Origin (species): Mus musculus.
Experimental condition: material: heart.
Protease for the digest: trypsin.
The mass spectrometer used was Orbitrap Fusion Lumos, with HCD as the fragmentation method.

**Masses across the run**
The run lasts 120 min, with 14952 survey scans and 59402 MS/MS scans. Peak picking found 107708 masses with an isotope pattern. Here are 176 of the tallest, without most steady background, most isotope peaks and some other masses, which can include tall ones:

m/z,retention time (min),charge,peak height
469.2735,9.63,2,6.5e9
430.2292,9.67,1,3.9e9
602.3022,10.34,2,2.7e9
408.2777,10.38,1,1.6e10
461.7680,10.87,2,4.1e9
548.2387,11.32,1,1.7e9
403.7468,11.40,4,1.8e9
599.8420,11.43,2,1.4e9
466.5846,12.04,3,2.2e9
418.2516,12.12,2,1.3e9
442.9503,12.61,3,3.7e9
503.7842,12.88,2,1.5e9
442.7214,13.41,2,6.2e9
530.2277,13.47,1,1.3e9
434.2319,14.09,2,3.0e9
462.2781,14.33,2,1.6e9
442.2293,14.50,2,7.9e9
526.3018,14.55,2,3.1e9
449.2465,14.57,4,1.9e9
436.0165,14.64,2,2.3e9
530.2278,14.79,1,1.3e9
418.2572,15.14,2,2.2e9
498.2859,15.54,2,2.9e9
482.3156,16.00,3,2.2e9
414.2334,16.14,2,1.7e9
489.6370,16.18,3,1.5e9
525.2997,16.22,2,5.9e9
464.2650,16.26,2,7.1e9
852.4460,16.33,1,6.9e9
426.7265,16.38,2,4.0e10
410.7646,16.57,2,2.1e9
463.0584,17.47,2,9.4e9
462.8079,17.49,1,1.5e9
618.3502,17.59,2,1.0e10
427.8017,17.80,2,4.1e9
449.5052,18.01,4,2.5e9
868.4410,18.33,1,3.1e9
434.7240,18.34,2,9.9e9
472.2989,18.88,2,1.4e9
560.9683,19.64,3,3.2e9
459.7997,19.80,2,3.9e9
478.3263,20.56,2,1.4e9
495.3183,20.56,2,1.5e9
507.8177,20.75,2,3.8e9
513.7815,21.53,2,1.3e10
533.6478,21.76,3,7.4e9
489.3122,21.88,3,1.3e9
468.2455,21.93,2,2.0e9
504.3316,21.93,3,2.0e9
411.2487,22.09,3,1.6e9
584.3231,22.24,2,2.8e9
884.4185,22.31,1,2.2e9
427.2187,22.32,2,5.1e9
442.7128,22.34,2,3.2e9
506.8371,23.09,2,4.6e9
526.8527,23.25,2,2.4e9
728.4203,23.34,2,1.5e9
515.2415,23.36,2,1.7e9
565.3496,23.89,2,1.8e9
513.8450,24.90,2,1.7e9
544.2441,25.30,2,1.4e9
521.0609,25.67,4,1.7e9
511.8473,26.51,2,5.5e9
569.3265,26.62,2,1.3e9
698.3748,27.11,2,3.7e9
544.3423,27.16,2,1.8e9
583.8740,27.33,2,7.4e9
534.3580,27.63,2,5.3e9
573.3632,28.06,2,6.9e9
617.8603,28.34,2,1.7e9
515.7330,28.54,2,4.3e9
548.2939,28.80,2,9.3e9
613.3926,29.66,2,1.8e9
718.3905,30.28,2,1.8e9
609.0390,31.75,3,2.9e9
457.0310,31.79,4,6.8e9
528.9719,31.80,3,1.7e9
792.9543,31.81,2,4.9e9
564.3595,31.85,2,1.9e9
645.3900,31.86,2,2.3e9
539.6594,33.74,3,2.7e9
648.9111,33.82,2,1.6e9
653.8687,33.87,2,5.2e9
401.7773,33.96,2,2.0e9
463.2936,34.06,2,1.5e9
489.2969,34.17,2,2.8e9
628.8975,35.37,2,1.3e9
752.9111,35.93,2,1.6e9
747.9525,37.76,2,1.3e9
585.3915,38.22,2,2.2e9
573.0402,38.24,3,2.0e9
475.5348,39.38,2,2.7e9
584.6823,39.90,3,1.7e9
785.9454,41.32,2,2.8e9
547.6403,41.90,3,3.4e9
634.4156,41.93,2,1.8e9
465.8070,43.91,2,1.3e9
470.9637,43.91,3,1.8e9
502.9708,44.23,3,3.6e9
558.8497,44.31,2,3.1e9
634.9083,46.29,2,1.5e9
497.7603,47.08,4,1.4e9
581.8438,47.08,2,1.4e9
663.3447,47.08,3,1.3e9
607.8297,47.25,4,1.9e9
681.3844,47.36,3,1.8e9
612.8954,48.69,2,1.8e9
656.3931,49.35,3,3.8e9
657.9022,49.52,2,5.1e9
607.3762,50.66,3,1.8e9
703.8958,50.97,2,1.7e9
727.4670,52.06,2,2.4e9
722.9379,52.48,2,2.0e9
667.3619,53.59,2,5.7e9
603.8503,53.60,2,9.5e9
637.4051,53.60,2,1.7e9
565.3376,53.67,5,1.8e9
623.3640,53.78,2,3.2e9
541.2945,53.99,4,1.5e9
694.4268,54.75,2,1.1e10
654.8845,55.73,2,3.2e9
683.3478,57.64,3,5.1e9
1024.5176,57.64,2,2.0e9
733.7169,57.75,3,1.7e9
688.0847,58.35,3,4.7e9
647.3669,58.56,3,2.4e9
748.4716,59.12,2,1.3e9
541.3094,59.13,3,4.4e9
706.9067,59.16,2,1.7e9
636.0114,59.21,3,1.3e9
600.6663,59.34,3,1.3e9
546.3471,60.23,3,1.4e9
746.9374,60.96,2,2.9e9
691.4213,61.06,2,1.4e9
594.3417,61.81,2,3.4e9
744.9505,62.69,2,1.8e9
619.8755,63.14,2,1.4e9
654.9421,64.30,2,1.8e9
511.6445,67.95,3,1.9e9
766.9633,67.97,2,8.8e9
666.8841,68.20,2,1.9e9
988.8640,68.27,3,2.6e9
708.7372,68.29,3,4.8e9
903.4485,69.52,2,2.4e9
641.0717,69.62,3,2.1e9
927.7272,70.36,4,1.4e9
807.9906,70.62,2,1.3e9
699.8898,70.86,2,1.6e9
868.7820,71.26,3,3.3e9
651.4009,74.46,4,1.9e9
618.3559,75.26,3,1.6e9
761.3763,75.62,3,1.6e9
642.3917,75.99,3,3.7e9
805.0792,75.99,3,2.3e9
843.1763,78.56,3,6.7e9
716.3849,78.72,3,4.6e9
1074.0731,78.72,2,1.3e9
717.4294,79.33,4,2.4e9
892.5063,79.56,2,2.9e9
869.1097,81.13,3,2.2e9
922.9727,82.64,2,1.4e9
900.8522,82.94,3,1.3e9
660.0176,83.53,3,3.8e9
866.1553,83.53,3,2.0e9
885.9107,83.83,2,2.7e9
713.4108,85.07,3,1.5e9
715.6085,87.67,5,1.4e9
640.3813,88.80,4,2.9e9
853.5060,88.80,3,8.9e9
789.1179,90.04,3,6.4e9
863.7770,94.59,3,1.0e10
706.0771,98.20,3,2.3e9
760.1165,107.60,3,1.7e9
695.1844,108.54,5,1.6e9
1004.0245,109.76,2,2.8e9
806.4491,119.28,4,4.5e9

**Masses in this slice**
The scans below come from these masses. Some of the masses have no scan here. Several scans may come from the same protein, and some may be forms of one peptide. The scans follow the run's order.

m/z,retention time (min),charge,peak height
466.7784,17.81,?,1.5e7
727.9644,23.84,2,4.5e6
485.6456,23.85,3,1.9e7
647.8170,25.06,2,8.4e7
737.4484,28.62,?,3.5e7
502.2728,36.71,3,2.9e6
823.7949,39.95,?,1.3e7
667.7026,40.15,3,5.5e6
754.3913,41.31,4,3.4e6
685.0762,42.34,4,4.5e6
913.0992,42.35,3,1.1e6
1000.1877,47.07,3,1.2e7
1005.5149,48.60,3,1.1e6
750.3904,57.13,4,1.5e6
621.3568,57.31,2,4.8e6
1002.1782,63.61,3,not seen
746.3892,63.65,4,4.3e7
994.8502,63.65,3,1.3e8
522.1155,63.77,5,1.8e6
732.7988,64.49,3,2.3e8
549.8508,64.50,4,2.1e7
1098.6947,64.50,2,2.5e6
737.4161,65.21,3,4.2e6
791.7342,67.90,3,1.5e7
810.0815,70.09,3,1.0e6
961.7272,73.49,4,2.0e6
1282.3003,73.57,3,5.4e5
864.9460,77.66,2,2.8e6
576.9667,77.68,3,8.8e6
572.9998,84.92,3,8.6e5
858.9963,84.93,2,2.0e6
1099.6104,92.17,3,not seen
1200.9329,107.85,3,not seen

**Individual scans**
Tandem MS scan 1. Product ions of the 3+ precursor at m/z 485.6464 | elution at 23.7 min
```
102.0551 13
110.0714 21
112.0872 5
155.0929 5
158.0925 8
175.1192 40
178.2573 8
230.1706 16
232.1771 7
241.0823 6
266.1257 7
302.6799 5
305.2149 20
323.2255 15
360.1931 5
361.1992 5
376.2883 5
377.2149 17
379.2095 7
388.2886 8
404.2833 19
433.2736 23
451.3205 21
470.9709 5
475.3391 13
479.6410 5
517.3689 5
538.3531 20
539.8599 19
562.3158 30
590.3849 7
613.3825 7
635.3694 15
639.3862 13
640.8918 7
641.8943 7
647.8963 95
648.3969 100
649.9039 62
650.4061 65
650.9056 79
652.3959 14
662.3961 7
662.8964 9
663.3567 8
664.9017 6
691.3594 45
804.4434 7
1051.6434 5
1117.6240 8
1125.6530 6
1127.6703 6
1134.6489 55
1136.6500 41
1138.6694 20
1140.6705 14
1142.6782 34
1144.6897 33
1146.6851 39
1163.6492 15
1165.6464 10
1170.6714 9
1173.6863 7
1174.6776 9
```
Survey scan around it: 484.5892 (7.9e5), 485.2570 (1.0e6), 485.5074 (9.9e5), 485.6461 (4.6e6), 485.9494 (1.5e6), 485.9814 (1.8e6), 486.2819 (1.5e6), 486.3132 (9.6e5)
Top candidate: [+304.2071]-VIK[+304.2071]ETTR
Reliability: 0.90
Fragment annotation:
175.1192 y1 +R
377.2149 y3 +TT
1051.6434 y6 +IK[+304.2071]E
404.2833 b1 +[+304.2071]-V
517.3689 b2 +I
475.3391 b3^2 +K[+304.2071]
539.8599 b4^2 +E
590.3849 b5^2 +T
158.0925 y1-NH3
376.2883 a1
479.6410 parent-H2O^3
102.0551 imm(E)
112.0872 imm(R-NH3)
305.2149 intact tag

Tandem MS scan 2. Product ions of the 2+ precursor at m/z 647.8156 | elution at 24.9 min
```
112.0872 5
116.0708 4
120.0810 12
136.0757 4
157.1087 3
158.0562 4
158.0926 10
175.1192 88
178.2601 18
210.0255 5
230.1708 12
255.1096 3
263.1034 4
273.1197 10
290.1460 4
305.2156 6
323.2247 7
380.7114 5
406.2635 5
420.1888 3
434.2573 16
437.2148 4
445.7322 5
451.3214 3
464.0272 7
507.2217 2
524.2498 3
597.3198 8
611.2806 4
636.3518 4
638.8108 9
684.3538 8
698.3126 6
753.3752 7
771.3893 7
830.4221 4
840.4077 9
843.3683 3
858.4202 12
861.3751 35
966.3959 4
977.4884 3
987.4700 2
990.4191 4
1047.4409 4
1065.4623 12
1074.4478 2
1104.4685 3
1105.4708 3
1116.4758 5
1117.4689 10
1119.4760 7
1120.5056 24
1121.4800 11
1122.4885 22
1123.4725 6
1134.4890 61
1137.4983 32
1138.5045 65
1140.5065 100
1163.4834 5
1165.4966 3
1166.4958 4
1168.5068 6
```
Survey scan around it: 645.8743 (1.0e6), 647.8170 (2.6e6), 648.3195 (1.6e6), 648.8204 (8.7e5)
Top candidate: [+304.2071]-EYSSSFDR
Reliability: 0.99
Fragment annotation:
175.1192 y1 +R
290.1460 y2 +D
437.2148 y3 +F
524.2498 y4 +S
611.2806 y5 +S
698.3126 y6 +S
861.3751 y7 +Y
434.2573 b1 +[+304.2071]-E
597.3198 b2 +Y
684.3538 b3 +S
771.3893 b4 +S
858.4202 b5 +S
1120.5056 b7 +FD
157.1087 y1-H2O
158.0926 y1-NH3
273.1197 y2-NH3
420.1888 y3-NH3
507.2217 y4-NH3
843.3683 y7-H2O
753.3752 b4-H2O
840.4077 b5-H2O
987.4700 b6-H2O
406.2635 a1
830.4221 a5
638.8108 parent-H2O^2
112.0872 imm(R-NH3)
120.0810 imm(F)
136.0757 imm(Y)
305.2156 intact tag

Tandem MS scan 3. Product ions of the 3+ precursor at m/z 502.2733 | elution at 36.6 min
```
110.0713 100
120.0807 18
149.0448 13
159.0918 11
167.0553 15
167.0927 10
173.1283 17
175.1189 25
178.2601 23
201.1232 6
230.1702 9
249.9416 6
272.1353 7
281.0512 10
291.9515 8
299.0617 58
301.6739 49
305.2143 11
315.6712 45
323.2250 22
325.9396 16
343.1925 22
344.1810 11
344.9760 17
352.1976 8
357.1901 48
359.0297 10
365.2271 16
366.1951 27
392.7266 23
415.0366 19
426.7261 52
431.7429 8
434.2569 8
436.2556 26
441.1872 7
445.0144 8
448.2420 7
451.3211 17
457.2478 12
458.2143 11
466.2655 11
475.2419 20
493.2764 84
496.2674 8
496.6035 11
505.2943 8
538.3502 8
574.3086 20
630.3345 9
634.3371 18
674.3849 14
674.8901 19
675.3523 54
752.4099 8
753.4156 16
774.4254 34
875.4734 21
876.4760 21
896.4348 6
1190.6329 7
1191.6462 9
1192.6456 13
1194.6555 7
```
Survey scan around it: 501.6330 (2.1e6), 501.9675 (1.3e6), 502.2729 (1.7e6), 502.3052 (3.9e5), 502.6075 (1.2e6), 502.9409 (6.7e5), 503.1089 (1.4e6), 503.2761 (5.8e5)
Top candidate: [+304.2071]-MGHTVTVWNR
Reliability: 0.99
Fragment annotation:
175.1189 y1 +R
475.2419 y3 +WN
574.3086 y4 +V
675.3523 y5 +T
774.4254 y6 +V
875.4734 y7 +T
436.2556 b1 +[+304.2071]-M
493.2764 b2 +G
630.3345 b3 +H
315.6712 b3^2
366.1951 b4^2 +T
272.1353 y2-NH3
458.2143 y3-NH3
357.1901 b4-H2O^2
457.2478 b6-H2O^2
496.2674 parent-H2O^3
173.1283 internal TV-CO
201.1232 internal TV
110.0713 imm(H)
159.0918 imm(W)
305.2143 intact tag
496.6035 parent-H2O^3 13C
876.4760 y7 13C

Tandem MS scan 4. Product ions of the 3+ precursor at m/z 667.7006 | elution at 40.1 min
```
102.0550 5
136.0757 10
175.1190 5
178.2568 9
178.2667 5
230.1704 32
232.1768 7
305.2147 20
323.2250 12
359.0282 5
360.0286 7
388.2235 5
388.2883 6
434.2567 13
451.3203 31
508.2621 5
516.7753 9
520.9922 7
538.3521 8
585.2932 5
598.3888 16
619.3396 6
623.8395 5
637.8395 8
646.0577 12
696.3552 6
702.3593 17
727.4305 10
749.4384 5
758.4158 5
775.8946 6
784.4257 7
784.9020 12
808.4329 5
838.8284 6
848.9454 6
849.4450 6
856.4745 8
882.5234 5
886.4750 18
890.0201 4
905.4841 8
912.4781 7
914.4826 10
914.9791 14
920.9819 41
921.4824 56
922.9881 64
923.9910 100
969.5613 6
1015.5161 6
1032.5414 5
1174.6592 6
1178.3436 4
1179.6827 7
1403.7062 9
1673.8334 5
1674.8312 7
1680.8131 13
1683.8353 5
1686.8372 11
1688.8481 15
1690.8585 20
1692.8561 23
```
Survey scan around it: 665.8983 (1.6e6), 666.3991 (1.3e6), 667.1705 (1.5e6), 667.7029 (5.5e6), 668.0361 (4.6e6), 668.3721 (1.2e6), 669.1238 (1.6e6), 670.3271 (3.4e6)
Top candidate: [+304.2071]-EGQRQELEEFK[+304.2071]
Reliability: 0.99
Fragment annotation:
451.3203 y1 +K[+304.2071]
598.3888 y2 +F
727.4305 y3 +E
856.4745 y4 +E
969.5613 y5 +L
784.4257 y10^2
434.2567 b1 +[+304.2071]-E
619.3396 b3 +GQ
388.2235 b4^2 +R
1032.5414 b6 +QE
516.7753 b6^2
637.8395 b8^2 +LE
1403.7062 b9 +E
702.3593 b9^2
775.8946 b10^2 +F
758.4158 b4-NH3
886.4750 b5-NH3
1015.5161 b6-NH3
508.2621 b6-NH3^2
102.0550 imm(E)
305.2147 intact tag

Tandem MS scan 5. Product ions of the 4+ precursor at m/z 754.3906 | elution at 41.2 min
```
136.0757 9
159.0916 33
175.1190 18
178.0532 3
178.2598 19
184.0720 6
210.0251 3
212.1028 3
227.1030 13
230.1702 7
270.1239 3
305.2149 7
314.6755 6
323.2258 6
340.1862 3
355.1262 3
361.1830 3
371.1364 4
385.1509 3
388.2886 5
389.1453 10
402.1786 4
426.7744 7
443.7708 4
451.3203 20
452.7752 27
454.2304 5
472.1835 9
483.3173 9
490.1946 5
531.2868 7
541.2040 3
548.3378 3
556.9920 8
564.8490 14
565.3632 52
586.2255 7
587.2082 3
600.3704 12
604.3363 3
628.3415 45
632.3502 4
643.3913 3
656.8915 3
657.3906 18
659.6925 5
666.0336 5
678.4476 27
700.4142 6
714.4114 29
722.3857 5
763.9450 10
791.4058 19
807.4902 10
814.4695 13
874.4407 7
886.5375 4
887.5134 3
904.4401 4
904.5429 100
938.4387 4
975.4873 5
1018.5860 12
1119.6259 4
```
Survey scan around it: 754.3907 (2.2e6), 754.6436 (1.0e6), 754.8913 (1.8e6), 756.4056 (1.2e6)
Top candidate: [+304.2071]-K[+304.2071]DLYANNVM[+15.9949]SGGTTM[+15.9949]YPGIADR
Reliability: 0.99
Fragment annotation:
175.1190 y1 +R
361.1830 y3 +AD
531.2868 y5 +GI
628.3415 y6 +P
314.6755 y6^2
791.4058 y7 +Y
938.4387 y8 +M[+15.9949]
426.7744 b2^2 +[+304.2071]-K[+304.2071]D
483.3173 b3^2 +L
564.8490 b4^2 +Y
600.3704 b5^2 +A
657.3906 b6^2 +N
714.4114 b7^2 +N
763.9450 b8^2 +V
874.4407 y8-CH4SO
975.4873 y9-CH4SO
454.2304 internal PGIAD
136.0757 imm(Y)
305.2149 intact tag

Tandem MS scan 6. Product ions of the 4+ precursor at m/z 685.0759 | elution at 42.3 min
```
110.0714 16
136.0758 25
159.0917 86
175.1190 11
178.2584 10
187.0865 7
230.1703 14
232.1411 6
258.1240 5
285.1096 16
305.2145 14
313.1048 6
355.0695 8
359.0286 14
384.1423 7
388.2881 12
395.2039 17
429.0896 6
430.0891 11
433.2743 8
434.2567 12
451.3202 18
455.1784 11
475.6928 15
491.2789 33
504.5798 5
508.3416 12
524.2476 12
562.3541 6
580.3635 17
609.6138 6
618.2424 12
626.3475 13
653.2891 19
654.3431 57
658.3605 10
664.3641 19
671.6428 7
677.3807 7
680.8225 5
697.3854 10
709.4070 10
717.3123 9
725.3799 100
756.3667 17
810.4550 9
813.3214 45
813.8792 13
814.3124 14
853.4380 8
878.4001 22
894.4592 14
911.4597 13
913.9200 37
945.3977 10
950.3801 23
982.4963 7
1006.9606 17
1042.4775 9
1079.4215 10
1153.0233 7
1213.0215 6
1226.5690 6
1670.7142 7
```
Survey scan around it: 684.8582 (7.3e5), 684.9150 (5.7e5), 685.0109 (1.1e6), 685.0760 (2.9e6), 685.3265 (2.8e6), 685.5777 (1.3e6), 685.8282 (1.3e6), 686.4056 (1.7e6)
Top candidate: [+304.2071]-EGYAWAEDK[+304.2071]EHC[+57.0215]EEYGR
Reliability: 0.99
Fragment annotation:
175.1190 y1 +R
232.1411 y2 +G
395.2039 y3 +Y
524.2476 y4 +E
653.2891 y5 +E
813.3214 y6 +C[+57.0215]
950.3801 y7 +H
475.6928 y7^2
1079.4215 y8 +E
756.3667 y9^2 +K[+304.2071]
504.5798 y9^3
813.8792 y10^2 +D
878.4001 y11^2 +E
913.9200 y12^2 +A
609.6138 y12^3
1006.9606 y13^2 +W
671.6428 y13^3
1042.4775 y14^2 +A
434.2567 b1 +[+304.2071]-E
491.2789 b2 +G
654.3431 b3 +Y
725.3799 b4 +A
911.4597 b5 +W
982.4963 b6 +A
1226.5690 b8 +ED
894.4592 b10^2 +K[+304.2071]E
626.3475 a3
697.3854 a4
680.8225 parent-NH3^4
258.1240 internal AW
562.3541 internal K[+304.2071]E
677.3807 internal EDK[+304.2071]
110.0714 imm(H)
136.0758 imm(Y)
159.0917 imm(W)
305.2145 intact tag

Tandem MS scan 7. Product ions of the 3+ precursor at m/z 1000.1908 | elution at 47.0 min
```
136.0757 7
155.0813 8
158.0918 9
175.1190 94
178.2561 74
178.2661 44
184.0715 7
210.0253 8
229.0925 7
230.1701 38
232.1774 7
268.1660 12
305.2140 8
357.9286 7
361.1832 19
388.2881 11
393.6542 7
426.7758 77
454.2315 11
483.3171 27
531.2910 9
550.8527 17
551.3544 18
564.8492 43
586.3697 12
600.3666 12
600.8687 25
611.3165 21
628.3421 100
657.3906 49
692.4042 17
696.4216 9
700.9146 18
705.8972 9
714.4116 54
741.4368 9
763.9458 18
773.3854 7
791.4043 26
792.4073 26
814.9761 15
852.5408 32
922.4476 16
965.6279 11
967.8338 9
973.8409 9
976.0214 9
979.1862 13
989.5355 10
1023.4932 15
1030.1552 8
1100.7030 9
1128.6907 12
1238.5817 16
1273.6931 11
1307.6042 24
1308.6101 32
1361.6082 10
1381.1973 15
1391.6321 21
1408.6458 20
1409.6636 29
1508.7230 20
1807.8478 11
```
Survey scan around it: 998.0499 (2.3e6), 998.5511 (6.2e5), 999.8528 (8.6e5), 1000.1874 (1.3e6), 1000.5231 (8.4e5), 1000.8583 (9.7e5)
Compared with scan 5, the neutral mass is about 15.98 Da lighter. The peaks in common include scan 5's b6^2, b7^2, b8^2, y1, y3, y5, y6 and y7. Shifted by that mass: that scan's y8 to 922.4476.
Top candidate: [+304.2071]-K[+304.2071]DLYANNVM[+15.9949]SGGTTMYPGIADR
Reliability: 0.90
Fragment annotation:
175.1190 y1 +R
361.1832 y3 +AD
531.2910 y5 +GI
628.3421 y6 +P
791.4043 y7 +Y
922.4476 y8 +M
1023.4932 y9 +T
1238.5817 y12 +GGT
852.5408 b2 +[+304.2071]-K[+304.2071]D
426.7758 b2^2
965.6279 b3 +L
483.3171 b3^2
1128.6907 b4 +Y
564.8492 b4^2
600.3666 b5^2 +A
657.3906 b6^2 +N
714.4116 b7^2 +N
763.9458 b8^2 +V
158.0918 y1-NH3
611.3165 y6-NH3
1307.6042 y13-H2O
1408.6458 y14-CH4SO
705.8972 b7-NH3^2
1100.7030 a4
155.0813 internal PG
229.0925 internal NN
268.1660 internal PGI
454.2315 internal PGIAD
136.0757 imm(Y)
305.2140 intact tag
792.4073 y7 13C
1308.6101 y13-H2O 13C

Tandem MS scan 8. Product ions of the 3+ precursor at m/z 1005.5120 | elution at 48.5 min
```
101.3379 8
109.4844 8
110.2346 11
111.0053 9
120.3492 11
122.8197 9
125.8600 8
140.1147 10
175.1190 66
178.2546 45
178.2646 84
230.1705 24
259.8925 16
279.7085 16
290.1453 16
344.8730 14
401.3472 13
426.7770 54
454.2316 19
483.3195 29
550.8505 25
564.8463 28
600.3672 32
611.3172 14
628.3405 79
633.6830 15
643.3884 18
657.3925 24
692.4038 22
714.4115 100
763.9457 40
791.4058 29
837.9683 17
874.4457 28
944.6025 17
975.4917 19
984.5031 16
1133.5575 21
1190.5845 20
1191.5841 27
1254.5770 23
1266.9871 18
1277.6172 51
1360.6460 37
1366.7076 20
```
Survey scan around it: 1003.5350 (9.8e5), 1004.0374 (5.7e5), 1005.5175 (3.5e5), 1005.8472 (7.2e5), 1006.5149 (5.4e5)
Same neutral mass as scan 5, at another charge, but 7 min later. Recurring here: that scan's b4^2, b5^2, b6^2, b7^2, b8^2, y1, y6 and y7.
Top candidate: [+304.2071]-K[+304.2071]DLYANNVM[+15.9949]SGGTTM[+15.9949]YPGIADR
Reliability: 0.99
Fragment annotation:
175.1190 y1 +R
290.1453 y2 +D
628.3405 y6
791.4058 y7 +Y
1254.5770 y12
426.7770 b2^2 +[+304.2071]-K[+304.2071]D
483.3195 b3^2 +L
564.8463 b4^2 +Y
600.3672 b5^2 +A
657.3925 b6^2 +N
714.4115 b7^2 +N
763.9457 b8^2 +V
611.3172 y6-NH3
874.4457 y8-CH4SO
975.4917 y9-CH4SO
1133.5575 y11-CH4SO
1190.5845 y12-CH4SO
1277.6172 y13-CH4SO
454.2316 internal PGIAD
1191.5841 y12-CH4SO 13C

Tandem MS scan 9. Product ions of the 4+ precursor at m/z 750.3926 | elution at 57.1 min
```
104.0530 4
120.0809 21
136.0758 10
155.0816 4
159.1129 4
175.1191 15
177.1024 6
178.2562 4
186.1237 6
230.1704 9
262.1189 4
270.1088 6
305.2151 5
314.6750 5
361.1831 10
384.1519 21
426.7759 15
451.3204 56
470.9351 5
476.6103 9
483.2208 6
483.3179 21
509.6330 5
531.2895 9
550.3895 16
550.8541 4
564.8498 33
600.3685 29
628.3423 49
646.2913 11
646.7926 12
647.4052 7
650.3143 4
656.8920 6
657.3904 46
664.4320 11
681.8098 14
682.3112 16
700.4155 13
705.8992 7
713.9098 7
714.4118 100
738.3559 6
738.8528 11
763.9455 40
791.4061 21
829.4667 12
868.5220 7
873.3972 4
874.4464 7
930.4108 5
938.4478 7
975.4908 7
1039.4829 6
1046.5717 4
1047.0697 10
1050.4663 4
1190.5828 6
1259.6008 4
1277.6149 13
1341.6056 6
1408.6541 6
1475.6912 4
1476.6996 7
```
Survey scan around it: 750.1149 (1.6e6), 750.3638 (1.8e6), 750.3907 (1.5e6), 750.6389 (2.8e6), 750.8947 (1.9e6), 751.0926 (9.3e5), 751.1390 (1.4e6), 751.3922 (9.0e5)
Same neutral mass as scan 7, in a different charge state, but 10 min later. A modification may sit on another residue here, which would move the fragments between the two sites. The peaks in common include that scan's b6^2, b7^2, b8^2, y1, y3, y5, y6 and y7.
Top candidate: [+304.2071]-K[+304.2071]DLYANNVMSGGTTM[+15.9949]YPGIADR
Reliability: 0.90
Fragment annotation:
175.1191 y1 +R
361.1831 y3 +AD
531.2895 y5 +GI
628.3423 y6 +P
314.6750 y6^2
791.4061 y7 +Y
938.4478 y8 +M[+15.9949]
1039.4829 y9 +T
1341.6056 y13
426.7759 b2^2 +[+304.2071]-K[+304.2071]D
483.3179 b3^2 +L
564.8498 b4^2 +Y
600.3685 b5^2 +A
657.3904 b6^2 +N
714.4118 b7^2 +N
763.9455 b8^2 +V
829.4667 b9^2 +M
874.4464 y8-CH4SO
975.4908 y9-CH4SO
1190.5828 y12-CH4SO
1277.6149 y13-CH4SO
1408.6541 y14-CH4SO
705.8992 b7-NH3^2
155.0816 internal PG
104.0530 imm(M)
136.0758 imm(Y)
305.2151 intact tag

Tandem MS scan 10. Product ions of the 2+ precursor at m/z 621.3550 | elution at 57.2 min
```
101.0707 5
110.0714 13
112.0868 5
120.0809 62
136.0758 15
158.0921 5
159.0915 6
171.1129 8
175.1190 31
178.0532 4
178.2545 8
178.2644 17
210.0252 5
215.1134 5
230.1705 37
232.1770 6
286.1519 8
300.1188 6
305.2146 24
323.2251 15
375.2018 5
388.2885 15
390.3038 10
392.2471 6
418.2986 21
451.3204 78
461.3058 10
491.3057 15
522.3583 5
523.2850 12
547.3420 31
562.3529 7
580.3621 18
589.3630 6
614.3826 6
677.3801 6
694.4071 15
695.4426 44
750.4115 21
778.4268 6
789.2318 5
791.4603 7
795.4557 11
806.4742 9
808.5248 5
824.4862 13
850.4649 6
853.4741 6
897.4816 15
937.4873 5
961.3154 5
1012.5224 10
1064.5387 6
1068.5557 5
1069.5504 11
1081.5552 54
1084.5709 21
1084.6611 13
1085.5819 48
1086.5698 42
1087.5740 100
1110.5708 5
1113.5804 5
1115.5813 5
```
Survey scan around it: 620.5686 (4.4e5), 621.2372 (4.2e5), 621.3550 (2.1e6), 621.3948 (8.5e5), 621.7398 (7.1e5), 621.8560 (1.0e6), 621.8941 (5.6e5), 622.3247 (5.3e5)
Top candidate: [+304.2071]-SMVQFIGR
Reliability: 0.99
Fragment annotation:
175.1190 y1 +R
850.4649 y7
392.2471 b1 +[+304.2071]-S
523.2850 b2 +M
750.4115 b4 +VQ
897.4816 b5 +F
158.0921 y1-NH3
215.1134 y2-NH3
101.0707 imm(Q)
112.0868 imm(R-NH3)
120.0809 imm(F)
305.2146 intact tag

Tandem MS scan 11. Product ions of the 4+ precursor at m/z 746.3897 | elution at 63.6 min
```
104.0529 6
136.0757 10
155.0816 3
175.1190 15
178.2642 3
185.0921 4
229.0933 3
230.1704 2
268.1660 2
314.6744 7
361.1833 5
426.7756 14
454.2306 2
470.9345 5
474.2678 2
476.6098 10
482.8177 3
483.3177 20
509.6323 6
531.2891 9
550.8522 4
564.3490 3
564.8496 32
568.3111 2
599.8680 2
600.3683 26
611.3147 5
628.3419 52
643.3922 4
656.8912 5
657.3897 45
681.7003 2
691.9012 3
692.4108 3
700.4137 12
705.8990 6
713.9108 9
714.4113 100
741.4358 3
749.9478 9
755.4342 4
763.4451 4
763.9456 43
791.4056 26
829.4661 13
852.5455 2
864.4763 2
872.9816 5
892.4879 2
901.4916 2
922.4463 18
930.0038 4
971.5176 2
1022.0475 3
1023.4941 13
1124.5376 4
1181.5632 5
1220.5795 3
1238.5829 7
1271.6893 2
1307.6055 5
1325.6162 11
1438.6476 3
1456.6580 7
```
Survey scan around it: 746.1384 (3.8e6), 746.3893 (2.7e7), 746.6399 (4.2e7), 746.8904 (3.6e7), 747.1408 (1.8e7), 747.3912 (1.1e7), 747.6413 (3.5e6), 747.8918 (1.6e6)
Compared with scan 9, this peptide measures about 16.01 Da lighter. Recurring here: scan 9's b8^2, b9^2, y1, y3, y5, y6, y6^2 and y7. Shifted by that mass: that scan's y8 to 922.4463, y9 to 1023.4941, y13 to 1325.6162.
Top candidate: [+304.2071]-K[+304.2071]DLYANNVMSGGTTMYPGIADR
Reliability: 0.99
Fragment annotation:
175.1190 y1 +R
361.1833 y3 +AD
474.2678 y4 +I
531.2891 y5 +G
628.3419 y6 +P
314.6744 y6^2
791.4056 y7 +Y
922.4463 y8 +M
1023.4941 y9 +T
1124.5376 y10 +T
1181.5632 y11 +G
1238.5829 y12 +G
1325.6162 y13 +S
1456.6580 y14 +M
852.5455 b2 +[+304.2071]-K[+304.2071]D
426.7756 b2^2
483.3177 b3^2 +L
564.8496 b4^2 +Y
600.3683 b5^2 +A
657.3897 b6^2 +N
714.4113 b7^2 +N
763.9456 b8^2 +V
829.4661 b9^2 +M
872.9816 b10^2 +S
901.4916 b11^2 +G
930.0038 b12^2 +G
611.3147 y6-NH3
1220.5795 y12-H2O
1307.6055 y13-H2O
1438.6476 y14-H2O
705.8990 b7-NH3^2
755.4342 b8-NH3^2
864.4763 b10-NH3^2
892.4879 b11-H2O^2
971.5176 b13-H2O^2
1022.0475 b14-H2O^2
155.0816 internal PG
229.0933 internal NN
268.1660 internal PGI
454.2306 internal PGIAD
104.0529 imm(M)
136.0757 imm(Y)

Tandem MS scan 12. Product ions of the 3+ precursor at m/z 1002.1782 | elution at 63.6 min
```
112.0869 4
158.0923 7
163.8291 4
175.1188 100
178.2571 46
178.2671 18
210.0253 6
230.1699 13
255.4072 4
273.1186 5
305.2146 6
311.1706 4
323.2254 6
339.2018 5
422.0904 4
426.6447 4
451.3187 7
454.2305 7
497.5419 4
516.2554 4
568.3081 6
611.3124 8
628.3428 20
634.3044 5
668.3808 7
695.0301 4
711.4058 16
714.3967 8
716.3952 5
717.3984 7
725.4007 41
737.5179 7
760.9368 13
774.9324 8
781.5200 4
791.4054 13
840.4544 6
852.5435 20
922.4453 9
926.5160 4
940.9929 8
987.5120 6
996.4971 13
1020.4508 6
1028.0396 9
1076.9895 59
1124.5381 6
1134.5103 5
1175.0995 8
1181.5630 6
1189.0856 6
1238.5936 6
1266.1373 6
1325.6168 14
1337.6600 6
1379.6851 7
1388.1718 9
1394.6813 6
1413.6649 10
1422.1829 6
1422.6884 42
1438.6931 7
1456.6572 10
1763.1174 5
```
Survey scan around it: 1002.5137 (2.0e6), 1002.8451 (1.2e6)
Top candidate: not identified

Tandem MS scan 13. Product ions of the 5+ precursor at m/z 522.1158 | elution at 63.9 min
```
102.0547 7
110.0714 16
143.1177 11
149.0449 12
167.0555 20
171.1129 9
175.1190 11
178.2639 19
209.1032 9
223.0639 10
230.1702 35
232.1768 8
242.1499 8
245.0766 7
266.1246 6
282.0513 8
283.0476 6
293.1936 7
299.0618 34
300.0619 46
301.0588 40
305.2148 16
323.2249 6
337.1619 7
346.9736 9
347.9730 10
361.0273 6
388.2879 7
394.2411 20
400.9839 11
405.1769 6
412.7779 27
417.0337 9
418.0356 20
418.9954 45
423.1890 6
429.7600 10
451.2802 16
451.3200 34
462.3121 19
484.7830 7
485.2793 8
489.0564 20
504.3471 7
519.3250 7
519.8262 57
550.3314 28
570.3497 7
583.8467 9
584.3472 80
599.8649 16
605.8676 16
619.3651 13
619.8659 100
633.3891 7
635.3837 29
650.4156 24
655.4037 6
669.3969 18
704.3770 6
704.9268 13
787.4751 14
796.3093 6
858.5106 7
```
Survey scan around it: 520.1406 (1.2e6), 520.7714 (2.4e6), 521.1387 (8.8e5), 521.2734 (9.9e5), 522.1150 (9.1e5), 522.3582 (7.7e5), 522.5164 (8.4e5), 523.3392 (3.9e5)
Top candidate: [+304.2071]-SK[+304.2071]VDEAVAVLQAHQAK[+304.2071]
Reliability: 0.99
Fragment annotation:
451.3200 y1 +K[+304.2071]
650.4156 y3 +QA
787.4751 y4 +H
394.2411 y4^2
858.5106 y5 +A
429.7600 y5^2
550.3314 y7^2 +LQ
599.8649 y8^2 +V
635.3837 y9^2 +A
412.7779 b2^2 +[+304.2071]-SK[+304.2071]
462.3121 b3^2 +V
519.8262 b4^2 +D
584.3472 b5^2 +E
619.8659 b6^2 +A
669.3969 b7^2 +V
504.3471 y2-H2O
633.3891 y3-NH3
485.2793 y6-NH3^2
143.1177 internal AV-CO
171.1129 internal AV
209.1032 internal AH
242.1499 internal LQ
245.0766 internal DE
266.1246 internal HQ
337.1619 internal QAH
102.0547 imm(E)
110.0714 imm(H)
305.2148 intact tag

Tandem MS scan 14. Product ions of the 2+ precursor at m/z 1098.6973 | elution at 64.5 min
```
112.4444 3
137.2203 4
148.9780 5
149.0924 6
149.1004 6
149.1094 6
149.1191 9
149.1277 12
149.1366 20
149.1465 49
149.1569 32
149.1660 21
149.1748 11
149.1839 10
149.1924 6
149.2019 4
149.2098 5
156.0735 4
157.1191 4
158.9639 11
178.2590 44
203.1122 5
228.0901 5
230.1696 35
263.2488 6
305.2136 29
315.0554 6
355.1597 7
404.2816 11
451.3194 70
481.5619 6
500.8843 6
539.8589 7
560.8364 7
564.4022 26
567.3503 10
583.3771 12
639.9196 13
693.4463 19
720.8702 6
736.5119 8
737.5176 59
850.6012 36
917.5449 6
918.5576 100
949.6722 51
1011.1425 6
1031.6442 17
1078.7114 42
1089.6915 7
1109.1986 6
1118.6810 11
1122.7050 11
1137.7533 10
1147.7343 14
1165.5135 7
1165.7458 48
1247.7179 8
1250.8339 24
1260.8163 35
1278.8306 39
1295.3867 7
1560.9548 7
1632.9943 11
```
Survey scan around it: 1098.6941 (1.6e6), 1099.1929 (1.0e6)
Top candidate: [+304.2071]-K[+304.2071]LVESLPQEIK[+304.2071]
Reliability: 0.99
Fragment annotation:
451.3194 y1 +K[+304.2071]
564.4022 y2 +I
693.4463 y3 +E
918.5576 y5 +PQ
1031.6442 y6 +L
1118.6810 y7 +S
1247.7179 y8 +E
737.5176 b1 +[+304.2071]-K[+304.2071]
850.6012 b2 +L
949.6722 b3 +V
1078.7114 b4 +E
1165.7458 b5 +S
583.3771 b5^2
1278.8306 b6 +L
639.9196 b6^2
1632.9943 b9 +PQE
1147.7343 b5-H2O
1260.8163 b6-H2O
1137.7533 a5
1250.8339 a6
1089.6915 parent-H2O^2
355.1597 internal PQE
305.2136 intact tag

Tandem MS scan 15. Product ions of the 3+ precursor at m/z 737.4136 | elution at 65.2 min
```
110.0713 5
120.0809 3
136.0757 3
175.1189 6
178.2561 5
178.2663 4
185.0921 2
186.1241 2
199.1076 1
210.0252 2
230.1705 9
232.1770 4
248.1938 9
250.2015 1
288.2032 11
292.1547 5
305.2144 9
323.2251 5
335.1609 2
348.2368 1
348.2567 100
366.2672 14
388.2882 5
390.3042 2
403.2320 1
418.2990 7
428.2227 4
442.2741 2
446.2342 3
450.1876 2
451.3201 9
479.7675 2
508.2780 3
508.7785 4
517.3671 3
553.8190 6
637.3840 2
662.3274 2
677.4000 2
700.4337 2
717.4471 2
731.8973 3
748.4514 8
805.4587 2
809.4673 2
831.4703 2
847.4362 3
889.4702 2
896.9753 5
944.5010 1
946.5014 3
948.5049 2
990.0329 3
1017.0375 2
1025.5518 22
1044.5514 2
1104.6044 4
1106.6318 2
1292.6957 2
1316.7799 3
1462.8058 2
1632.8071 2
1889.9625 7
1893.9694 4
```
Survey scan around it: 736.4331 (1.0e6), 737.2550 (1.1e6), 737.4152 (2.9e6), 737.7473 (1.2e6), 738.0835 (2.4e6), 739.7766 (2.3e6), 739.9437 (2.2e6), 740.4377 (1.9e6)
Top candidate: [+304.2071]-LVC[+57.0215]AGLADMARPAEK[+304.2071]
Reliability: 0.99
Fragment annotation:
451.3201 y1 +K[+304.2071]
748.4514 y4 +PAE
1106.6318 y7 +MAR
553.8190 y7^2
1292.6957 y9 +AD
847.4362 y13^2
896.9753 y14^2 +V
418.2990 b1 +[+304.2071]-L
517.3671 b2 +V
677.4000 b3 +C[+57.0215]
805.4587 b5 +AG
1104.6044 b8 +LAD
731.8973 b11^2 +MAR
390.3042 a1
305.2144 intact tag

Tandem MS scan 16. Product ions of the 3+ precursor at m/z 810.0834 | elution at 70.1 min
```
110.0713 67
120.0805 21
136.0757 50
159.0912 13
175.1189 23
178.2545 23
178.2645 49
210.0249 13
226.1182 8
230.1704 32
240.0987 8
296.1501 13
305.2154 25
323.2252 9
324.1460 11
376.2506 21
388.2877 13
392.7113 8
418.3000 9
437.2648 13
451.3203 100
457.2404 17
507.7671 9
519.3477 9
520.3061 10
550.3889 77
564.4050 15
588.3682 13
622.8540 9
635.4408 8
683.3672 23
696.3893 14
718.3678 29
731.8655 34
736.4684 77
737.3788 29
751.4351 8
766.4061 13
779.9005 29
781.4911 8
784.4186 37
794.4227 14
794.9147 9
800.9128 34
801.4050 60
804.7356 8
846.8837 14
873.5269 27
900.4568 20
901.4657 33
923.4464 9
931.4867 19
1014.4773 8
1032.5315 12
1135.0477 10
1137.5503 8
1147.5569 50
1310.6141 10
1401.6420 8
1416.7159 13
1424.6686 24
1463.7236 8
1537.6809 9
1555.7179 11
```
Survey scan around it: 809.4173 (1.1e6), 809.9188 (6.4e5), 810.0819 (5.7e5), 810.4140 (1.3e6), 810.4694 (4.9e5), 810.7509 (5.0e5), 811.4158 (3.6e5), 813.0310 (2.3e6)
Top candidate: [+304.2071]-ASGYTFTDYNMHWVK[+304.2071]
Reliability: 0.99
Fragment annotation:
451.3203 y1 +K[+304.2071]
550.3889 y2 +V
736.4684 y3 +W
873.5269 y4 +H
437.2648 y4^2
376.2506 b1 +[+304.2071]-A
520.3061 b3 +SG
683.3672 b4 +Y
784.4186 b5 +T
931.4867 b6 +F
1032.5315 b7 +T
1147.5569 b8 +D
1310.6141 b9 +Y
1424.6686 b10 +N
1555.7179 b11 +M
846.8837 b12^2 +H
766.4061 b5-H2O
1537.6809 b11-H2O
296.1501 internal HW-CO
324.1460 internal HW
110.0713 imm(H)
120.0805 imm(F)
136.0757 imm(Y)
159.0912 imm(W)
305.2154 intact tag

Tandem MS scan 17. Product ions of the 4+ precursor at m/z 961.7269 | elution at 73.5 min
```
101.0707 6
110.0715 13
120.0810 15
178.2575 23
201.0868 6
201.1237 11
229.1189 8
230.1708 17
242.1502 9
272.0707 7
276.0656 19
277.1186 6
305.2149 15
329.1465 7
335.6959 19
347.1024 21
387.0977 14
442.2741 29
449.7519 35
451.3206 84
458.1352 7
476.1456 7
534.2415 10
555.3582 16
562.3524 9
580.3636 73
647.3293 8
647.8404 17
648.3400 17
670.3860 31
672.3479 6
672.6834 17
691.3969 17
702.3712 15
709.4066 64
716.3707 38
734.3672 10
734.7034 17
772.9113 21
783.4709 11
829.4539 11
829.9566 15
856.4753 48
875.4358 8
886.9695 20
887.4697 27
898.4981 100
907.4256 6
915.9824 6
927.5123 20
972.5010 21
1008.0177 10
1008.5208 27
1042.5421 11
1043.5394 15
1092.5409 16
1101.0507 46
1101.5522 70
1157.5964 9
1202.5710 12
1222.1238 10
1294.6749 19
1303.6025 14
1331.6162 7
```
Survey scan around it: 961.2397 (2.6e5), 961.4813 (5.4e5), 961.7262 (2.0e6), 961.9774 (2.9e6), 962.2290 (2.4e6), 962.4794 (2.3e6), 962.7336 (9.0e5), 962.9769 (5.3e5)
Top candidate: [+304.2071]-HIDIDPNNAHILDGNAADLQAEC[+57.0215]DAFEEK[+304.2071]
Reliability: 0.99
Fragment annotation:
451.3206 y1 +K[+304.2071]
580.3636 y2 +E
709.4066 y3 +E
856.4753 y4 +F
927.5123 y5 +A
1042.5421 y6 +D
1202.5710 y7 +C[+57.0215]
1331.6162 y8 +E
442.2741 b1 +[+304.2071]-H
555.3582 b2 +I
670.3860 b3 +D
335.6959 b3^2
783.4709 b4 +I
898.4981 b5 +D
449.7519 b5^2
1294.6749 b9
647.8404 b9^2
716.3707 b10^2 +H
772.9113 b11^2 +I
829.4539 b12^2 +L
886.9695 b13^2 +D
972.5010 b15^2 +GN
1008.0177 b16^2 +A
672.3479 b16^3
1043.5394 b17^2 +A
1101.0507 b18^2 +D
734.3672 b18^3
1157.5964 b19^2 +L
562.3524 y2-H2O
691.3969 y3-H2O
1092.5409 b18-NH3^2
201.0868 internal AE
201.1237 internal ID-CO
229.1189 internal ID
242.1502 internal LQ
276.0656 internal C[+57.0215]D
277.1186 internal FE
329.1465 internal QAE
347.1024 internal C[+57.0215]DA
476.1456 internal AEC[+57.0215]D
534.2415 internal PNNAH
647.3293 internal PNNAHI
101.0707 imm(Q)
110.0715 imm(H)
120.0810 imm(F)
305.2149 intact tag
648.3400 b9^2 13C
734.7034 b18^3 13C
829.9566 b12^2 13C
887.4697 b13^2 13C
1101.5522 b18^2 13C

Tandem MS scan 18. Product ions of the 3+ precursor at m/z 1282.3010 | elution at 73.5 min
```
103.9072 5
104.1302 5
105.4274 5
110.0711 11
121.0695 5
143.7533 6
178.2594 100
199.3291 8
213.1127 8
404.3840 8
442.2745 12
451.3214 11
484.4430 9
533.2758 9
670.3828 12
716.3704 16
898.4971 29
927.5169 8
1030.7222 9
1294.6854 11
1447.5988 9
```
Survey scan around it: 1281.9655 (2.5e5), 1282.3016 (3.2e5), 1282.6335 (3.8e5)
Top candidate: [+304.2071]-HIDIDPNNAHILDGNAADLQAEC[+57.0215]DAFEEK[+304.2071] via the M+1 peak
Reliability: 0.85
Alternatives: something unlisted - 0.15
Fragment annotation:
451.3214 y1 +K[+304.2071]
927.5169 y5
442.2745 b1 +[+304.2071]-H
670.3828 b3 +ID
898.4971 b5 +ID
1294.6854 b9
716.3704 b10^2 +H
110.0711 imm(H)

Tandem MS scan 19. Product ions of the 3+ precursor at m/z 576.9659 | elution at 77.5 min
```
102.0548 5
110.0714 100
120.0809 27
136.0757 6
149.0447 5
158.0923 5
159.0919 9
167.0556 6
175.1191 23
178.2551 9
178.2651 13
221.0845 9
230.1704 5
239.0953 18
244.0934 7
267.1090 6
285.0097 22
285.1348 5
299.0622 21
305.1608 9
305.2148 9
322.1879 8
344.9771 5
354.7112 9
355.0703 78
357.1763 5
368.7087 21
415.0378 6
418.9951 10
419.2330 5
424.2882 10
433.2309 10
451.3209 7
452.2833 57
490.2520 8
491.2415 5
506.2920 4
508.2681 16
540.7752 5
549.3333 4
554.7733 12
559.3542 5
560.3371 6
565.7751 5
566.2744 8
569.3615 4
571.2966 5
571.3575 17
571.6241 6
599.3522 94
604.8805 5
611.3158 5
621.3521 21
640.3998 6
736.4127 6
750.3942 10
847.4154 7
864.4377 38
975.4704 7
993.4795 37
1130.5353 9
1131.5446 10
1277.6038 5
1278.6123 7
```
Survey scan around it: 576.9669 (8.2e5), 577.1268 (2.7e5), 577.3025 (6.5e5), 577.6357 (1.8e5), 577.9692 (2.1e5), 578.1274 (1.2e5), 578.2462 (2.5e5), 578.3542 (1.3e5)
Top candidate: [+304.2071]-FFHENELWFR
Reliability: 0.99
Fragment annotation:
175.1191 y1 +R
322.1879 y2 +F
508.2681 y3 +W
621.3521 y4 +L
750.3942 y5 +E
864.4377 y6 +N
993.4795 y7 +E
1130.5353 y8 +H
565.7751 y8^2
1277.6038 y9 +F
452.2833 b1 +[+304.2071]-F
599.3522 b2 +F
736.4127 b3 +H
368.7087 b3^2
433.2309 b4^2 +E
490.2520 b5^2 +N
554.7733 b6^2 +E
611.3158 b7^2 +L
158.0923 y1-NH3
305.1608 y2-NH3
491.2415 y3-NH3
847.4154 y6-NH3
975.4704 y7-H2O
424.2882 a1
571.3575 a2
571.2966 parent-NH3^3
244.0934 internal EN
267.1090 internal HE
285.1348 internal FH
357.1763 internal NEL
102.0548 imm(E)
110.0714 imm(H)
120.0809 imm(F)
159.0919 imm(W)
305.2148 intact tag
1131.5446 y8 13C
1278.6123 y9 13C

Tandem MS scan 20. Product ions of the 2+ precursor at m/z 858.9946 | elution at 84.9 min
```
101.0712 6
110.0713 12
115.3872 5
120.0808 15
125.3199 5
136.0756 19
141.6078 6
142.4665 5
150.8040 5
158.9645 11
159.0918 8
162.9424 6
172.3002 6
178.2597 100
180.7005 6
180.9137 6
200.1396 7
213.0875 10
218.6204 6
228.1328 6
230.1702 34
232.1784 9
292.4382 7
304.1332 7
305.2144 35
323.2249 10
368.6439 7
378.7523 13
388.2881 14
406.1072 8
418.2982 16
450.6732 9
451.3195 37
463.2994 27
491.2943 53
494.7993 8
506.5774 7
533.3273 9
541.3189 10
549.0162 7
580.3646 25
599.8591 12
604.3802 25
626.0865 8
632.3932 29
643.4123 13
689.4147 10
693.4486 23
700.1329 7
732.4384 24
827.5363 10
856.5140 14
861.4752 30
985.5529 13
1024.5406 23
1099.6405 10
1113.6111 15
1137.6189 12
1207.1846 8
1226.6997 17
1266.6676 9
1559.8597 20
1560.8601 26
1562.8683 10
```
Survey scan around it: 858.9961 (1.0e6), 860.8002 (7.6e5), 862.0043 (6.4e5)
Top candidate: [+304.2071]-WIQEYLEK[+304.2071]
Reliability: 0.99
Fragment annotation:
451.3195 y1 +K[+304.2071]
580.3646 y2 +E
693.4486 y3 +L
856.5140 y4 +Y
985.5529 y5 +E
1113.6111 y6 +Q
1226.6997 y7 +I
491.2943 b1 +[+304.2071]-W
604.3802 b2 +I
732.4384 b3 +Q
861.4752 b4 +E
1024.5406 b5 +Y
1137.6189 b6 +L
1266.6676 b7 +E
463.2994 a1
101.0712 imm(Q)
136.0756 imm(Y)
159.0918 imm(W)
305.2144 intact tag

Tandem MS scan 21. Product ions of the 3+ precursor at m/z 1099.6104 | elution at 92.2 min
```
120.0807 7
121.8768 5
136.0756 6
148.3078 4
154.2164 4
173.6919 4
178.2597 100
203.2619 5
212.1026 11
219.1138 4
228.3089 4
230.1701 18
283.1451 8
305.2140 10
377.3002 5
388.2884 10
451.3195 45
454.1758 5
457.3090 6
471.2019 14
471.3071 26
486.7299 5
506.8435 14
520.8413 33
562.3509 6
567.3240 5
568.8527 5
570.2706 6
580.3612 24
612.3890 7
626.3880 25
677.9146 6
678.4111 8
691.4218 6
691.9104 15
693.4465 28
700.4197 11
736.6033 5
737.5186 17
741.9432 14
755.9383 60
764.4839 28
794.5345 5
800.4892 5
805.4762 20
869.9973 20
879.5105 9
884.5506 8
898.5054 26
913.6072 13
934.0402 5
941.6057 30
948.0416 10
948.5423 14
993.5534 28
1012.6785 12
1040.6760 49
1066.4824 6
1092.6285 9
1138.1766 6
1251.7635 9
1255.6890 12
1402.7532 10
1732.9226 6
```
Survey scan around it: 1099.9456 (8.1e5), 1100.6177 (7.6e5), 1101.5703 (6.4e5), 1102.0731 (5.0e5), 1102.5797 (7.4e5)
Top candidate: [+304.2071]-K[+304.2071]GFVPNMQVEGVFYVNDALEK[+304.2071]
Reliability: 0.99
Fragment annotation:
451.3195 y1 +K[+304.2071]
580.3612 y2 +E
693.4465 y3 +L
764.4839 y4 +A
879.5105 y5 +D
993.5534 y6 +N
1092.6285 y7 +V
1255.6890 y8 +Y
1402.7532 y9 +F
737.5186 b1 +[+304.2071]-K[+304.2071]
794.5345 b2 +G
941.6057 b3 +F
471.3071 b3^2
1040.6760 b4 +V
520.8413 b4^2
1251.7635 b6 +PN
626.3880 b6^2
691.9104 b7^2 +M
755.9383 b8^2 +Q
805.4762 b9^2 +V
869.9973 b10^2 +E
898.5054 b11^2 +G
948.0416 b12^2 +V
562.3509 y2-H2O
913.6072 a3
1012.6785 a4
212.1026 internal PN
471.2019 internal PNMQ
570.2706 internal PNMQV
120.0807 imm(F)
136.0756 imm(Y)
305.2140 intact tag
948.5423 b12^2 13C

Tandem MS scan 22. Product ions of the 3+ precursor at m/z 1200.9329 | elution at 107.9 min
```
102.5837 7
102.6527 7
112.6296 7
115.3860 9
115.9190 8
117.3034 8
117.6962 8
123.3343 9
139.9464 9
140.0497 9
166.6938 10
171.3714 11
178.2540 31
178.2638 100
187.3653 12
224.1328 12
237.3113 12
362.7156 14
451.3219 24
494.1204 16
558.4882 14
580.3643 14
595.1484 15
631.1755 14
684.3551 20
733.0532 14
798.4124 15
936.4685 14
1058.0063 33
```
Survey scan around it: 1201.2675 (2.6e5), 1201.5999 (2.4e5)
Top candidate: unassigned

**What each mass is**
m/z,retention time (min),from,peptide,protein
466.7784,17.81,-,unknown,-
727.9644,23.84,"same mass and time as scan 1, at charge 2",[+304.2071]-VIK[+304.2071]ETTR,Mtch2
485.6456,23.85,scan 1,[+304.2071]-VIK[+304.2071]ETTR,Mtch2
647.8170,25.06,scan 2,[+304.2071]-EYSSSFDR,Mtch2
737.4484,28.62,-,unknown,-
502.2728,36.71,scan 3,[+304.2071]-MGHTVTVWNR,Glyr1
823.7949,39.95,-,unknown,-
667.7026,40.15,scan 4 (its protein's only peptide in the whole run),[+304.2071]-EGQRQELEEFK[+304.2071],Pet100 (rests on one peptide)
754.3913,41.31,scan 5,[+304.2071]-K[+304.2071]DLYANNVM[+15.9949]SGGTTM[+15.9949]YPGIADR,Acta1
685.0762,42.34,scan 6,[+304.2071]-EGYAWAEDK[+304.2071]EHC[+57.0215]EEYGR,Rtcb
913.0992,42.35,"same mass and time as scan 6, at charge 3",[+304.2071]-EGYAWAEDK[+304.2071]EHC[+57.0215]EEYGR,Rtcb
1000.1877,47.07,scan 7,[+304.2071]-K[+304.2071]DLYANNVM[+15.9949]SGGTTMYPGIADR,Acta1
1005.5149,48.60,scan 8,[+304.2071]-K[+304.2071]DLYANNVM[+15.9949]SGGTTM[+15.9949]YPGIADR,Acta1
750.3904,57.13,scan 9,[+304.2071]-K[+304.2071]DLYANNVMSGGTTM[+15.9949]YPGIADR,Acta1
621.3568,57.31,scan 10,[+304.2071]-SMVQFIGR,Mtch2
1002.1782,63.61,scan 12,unknown,-
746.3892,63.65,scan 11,[+304.2071]-K[+304.2071]DLYANNVMSGGTTMYPGIADR,Acta1
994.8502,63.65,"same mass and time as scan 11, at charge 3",[+304.2071]-K[+304.2071]DLYANNVMSGGTTMYPGIADR,Acta1
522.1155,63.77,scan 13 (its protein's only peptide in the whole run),[+304.2071]-SK[+304.2071]VDEAVAVLQAHQAK[+304.2071],Pabpc1 (rests on one peptide)
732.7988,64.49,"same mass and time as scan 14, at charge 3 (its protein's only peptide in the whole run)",[+304.2071]-K[+304.2071]LVESLPQEIK[+304.2071],Mrpl12 (rests on one peptide)
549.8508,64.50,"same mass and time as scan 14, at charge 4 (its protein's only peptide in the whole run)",[+304.2071]-K[+304.2071]LVESLPQEIK[+304.2071],Mrpl12 (rests on one peptide)
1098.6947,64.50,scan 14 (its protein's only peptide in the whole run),[+304.2071]-K[+304.2071]LVESLPQEIK[+304.2071],Mrpl12 (rests on one peptide)
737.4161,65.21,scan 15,[+304.2071]-LVC[+57.0215]AGLADMARPAEK[+304.2071],Mpc2
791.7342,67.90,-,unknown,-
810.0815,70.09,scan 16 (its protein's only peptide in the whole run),[+304.2071]-ASGYTFTDYNMHWVK[+304.2071],Igh-VJ558 (rests on one peptide)
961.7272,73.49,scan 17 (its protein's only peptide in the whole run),[+304.2071]-HIDIDPNNAHILDGNAADLQAEC[+57.0215]DAFEEK[+304.2071],Gnpda2 (rests on one peptide)
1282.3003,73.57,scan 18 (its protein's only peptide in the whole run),[+304.2071]-HIDIDPNNAHILDGNAADLQAEC[+57.0215]DAFEEK[+304.2071] via the M+1 peak,Gnpda2 (rests on one peptide)
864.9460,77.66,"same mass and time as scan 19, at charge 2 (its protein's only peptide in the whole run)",[+304.2071]-FFHENELWFR,F12 (rests on one peptide)
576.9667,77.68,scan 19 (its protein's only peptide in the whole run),[+304.2071]-FFHENELWFR,F12 (rests on one peptide)
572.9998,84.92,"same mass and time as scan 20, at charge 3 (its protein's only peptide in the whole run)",[+304.2071]-WIQEYLEK[+304.2071],Cxcl12 (rests on one peptide)
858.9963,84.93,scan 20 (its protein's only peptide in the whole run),[+304.2071]-WIQEYLEK[+304.2071],Cxcl12 (rests on one peptide)
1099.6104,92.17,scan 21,[+304.2071]-K[+304.2071]GFVPNMQVEGVFYVNDALEK[+304.2071],Rtcb
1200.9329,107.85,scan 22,unknown,-

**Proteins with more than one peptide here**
- Scans 1, 2 and 10: 3 peptides of Mitochondrial carrier homolog 2 (Mtch2, Q791V5). These scans cover residues 112-126 and 148-155 of its 303 residues.
- Scans 6 and 21: 2 peptides of RNA-splicing ligase RtcB homolog (Rtcb, Q99LF4). These scans cover residues 24-44 and 182-198 of its 505 residues.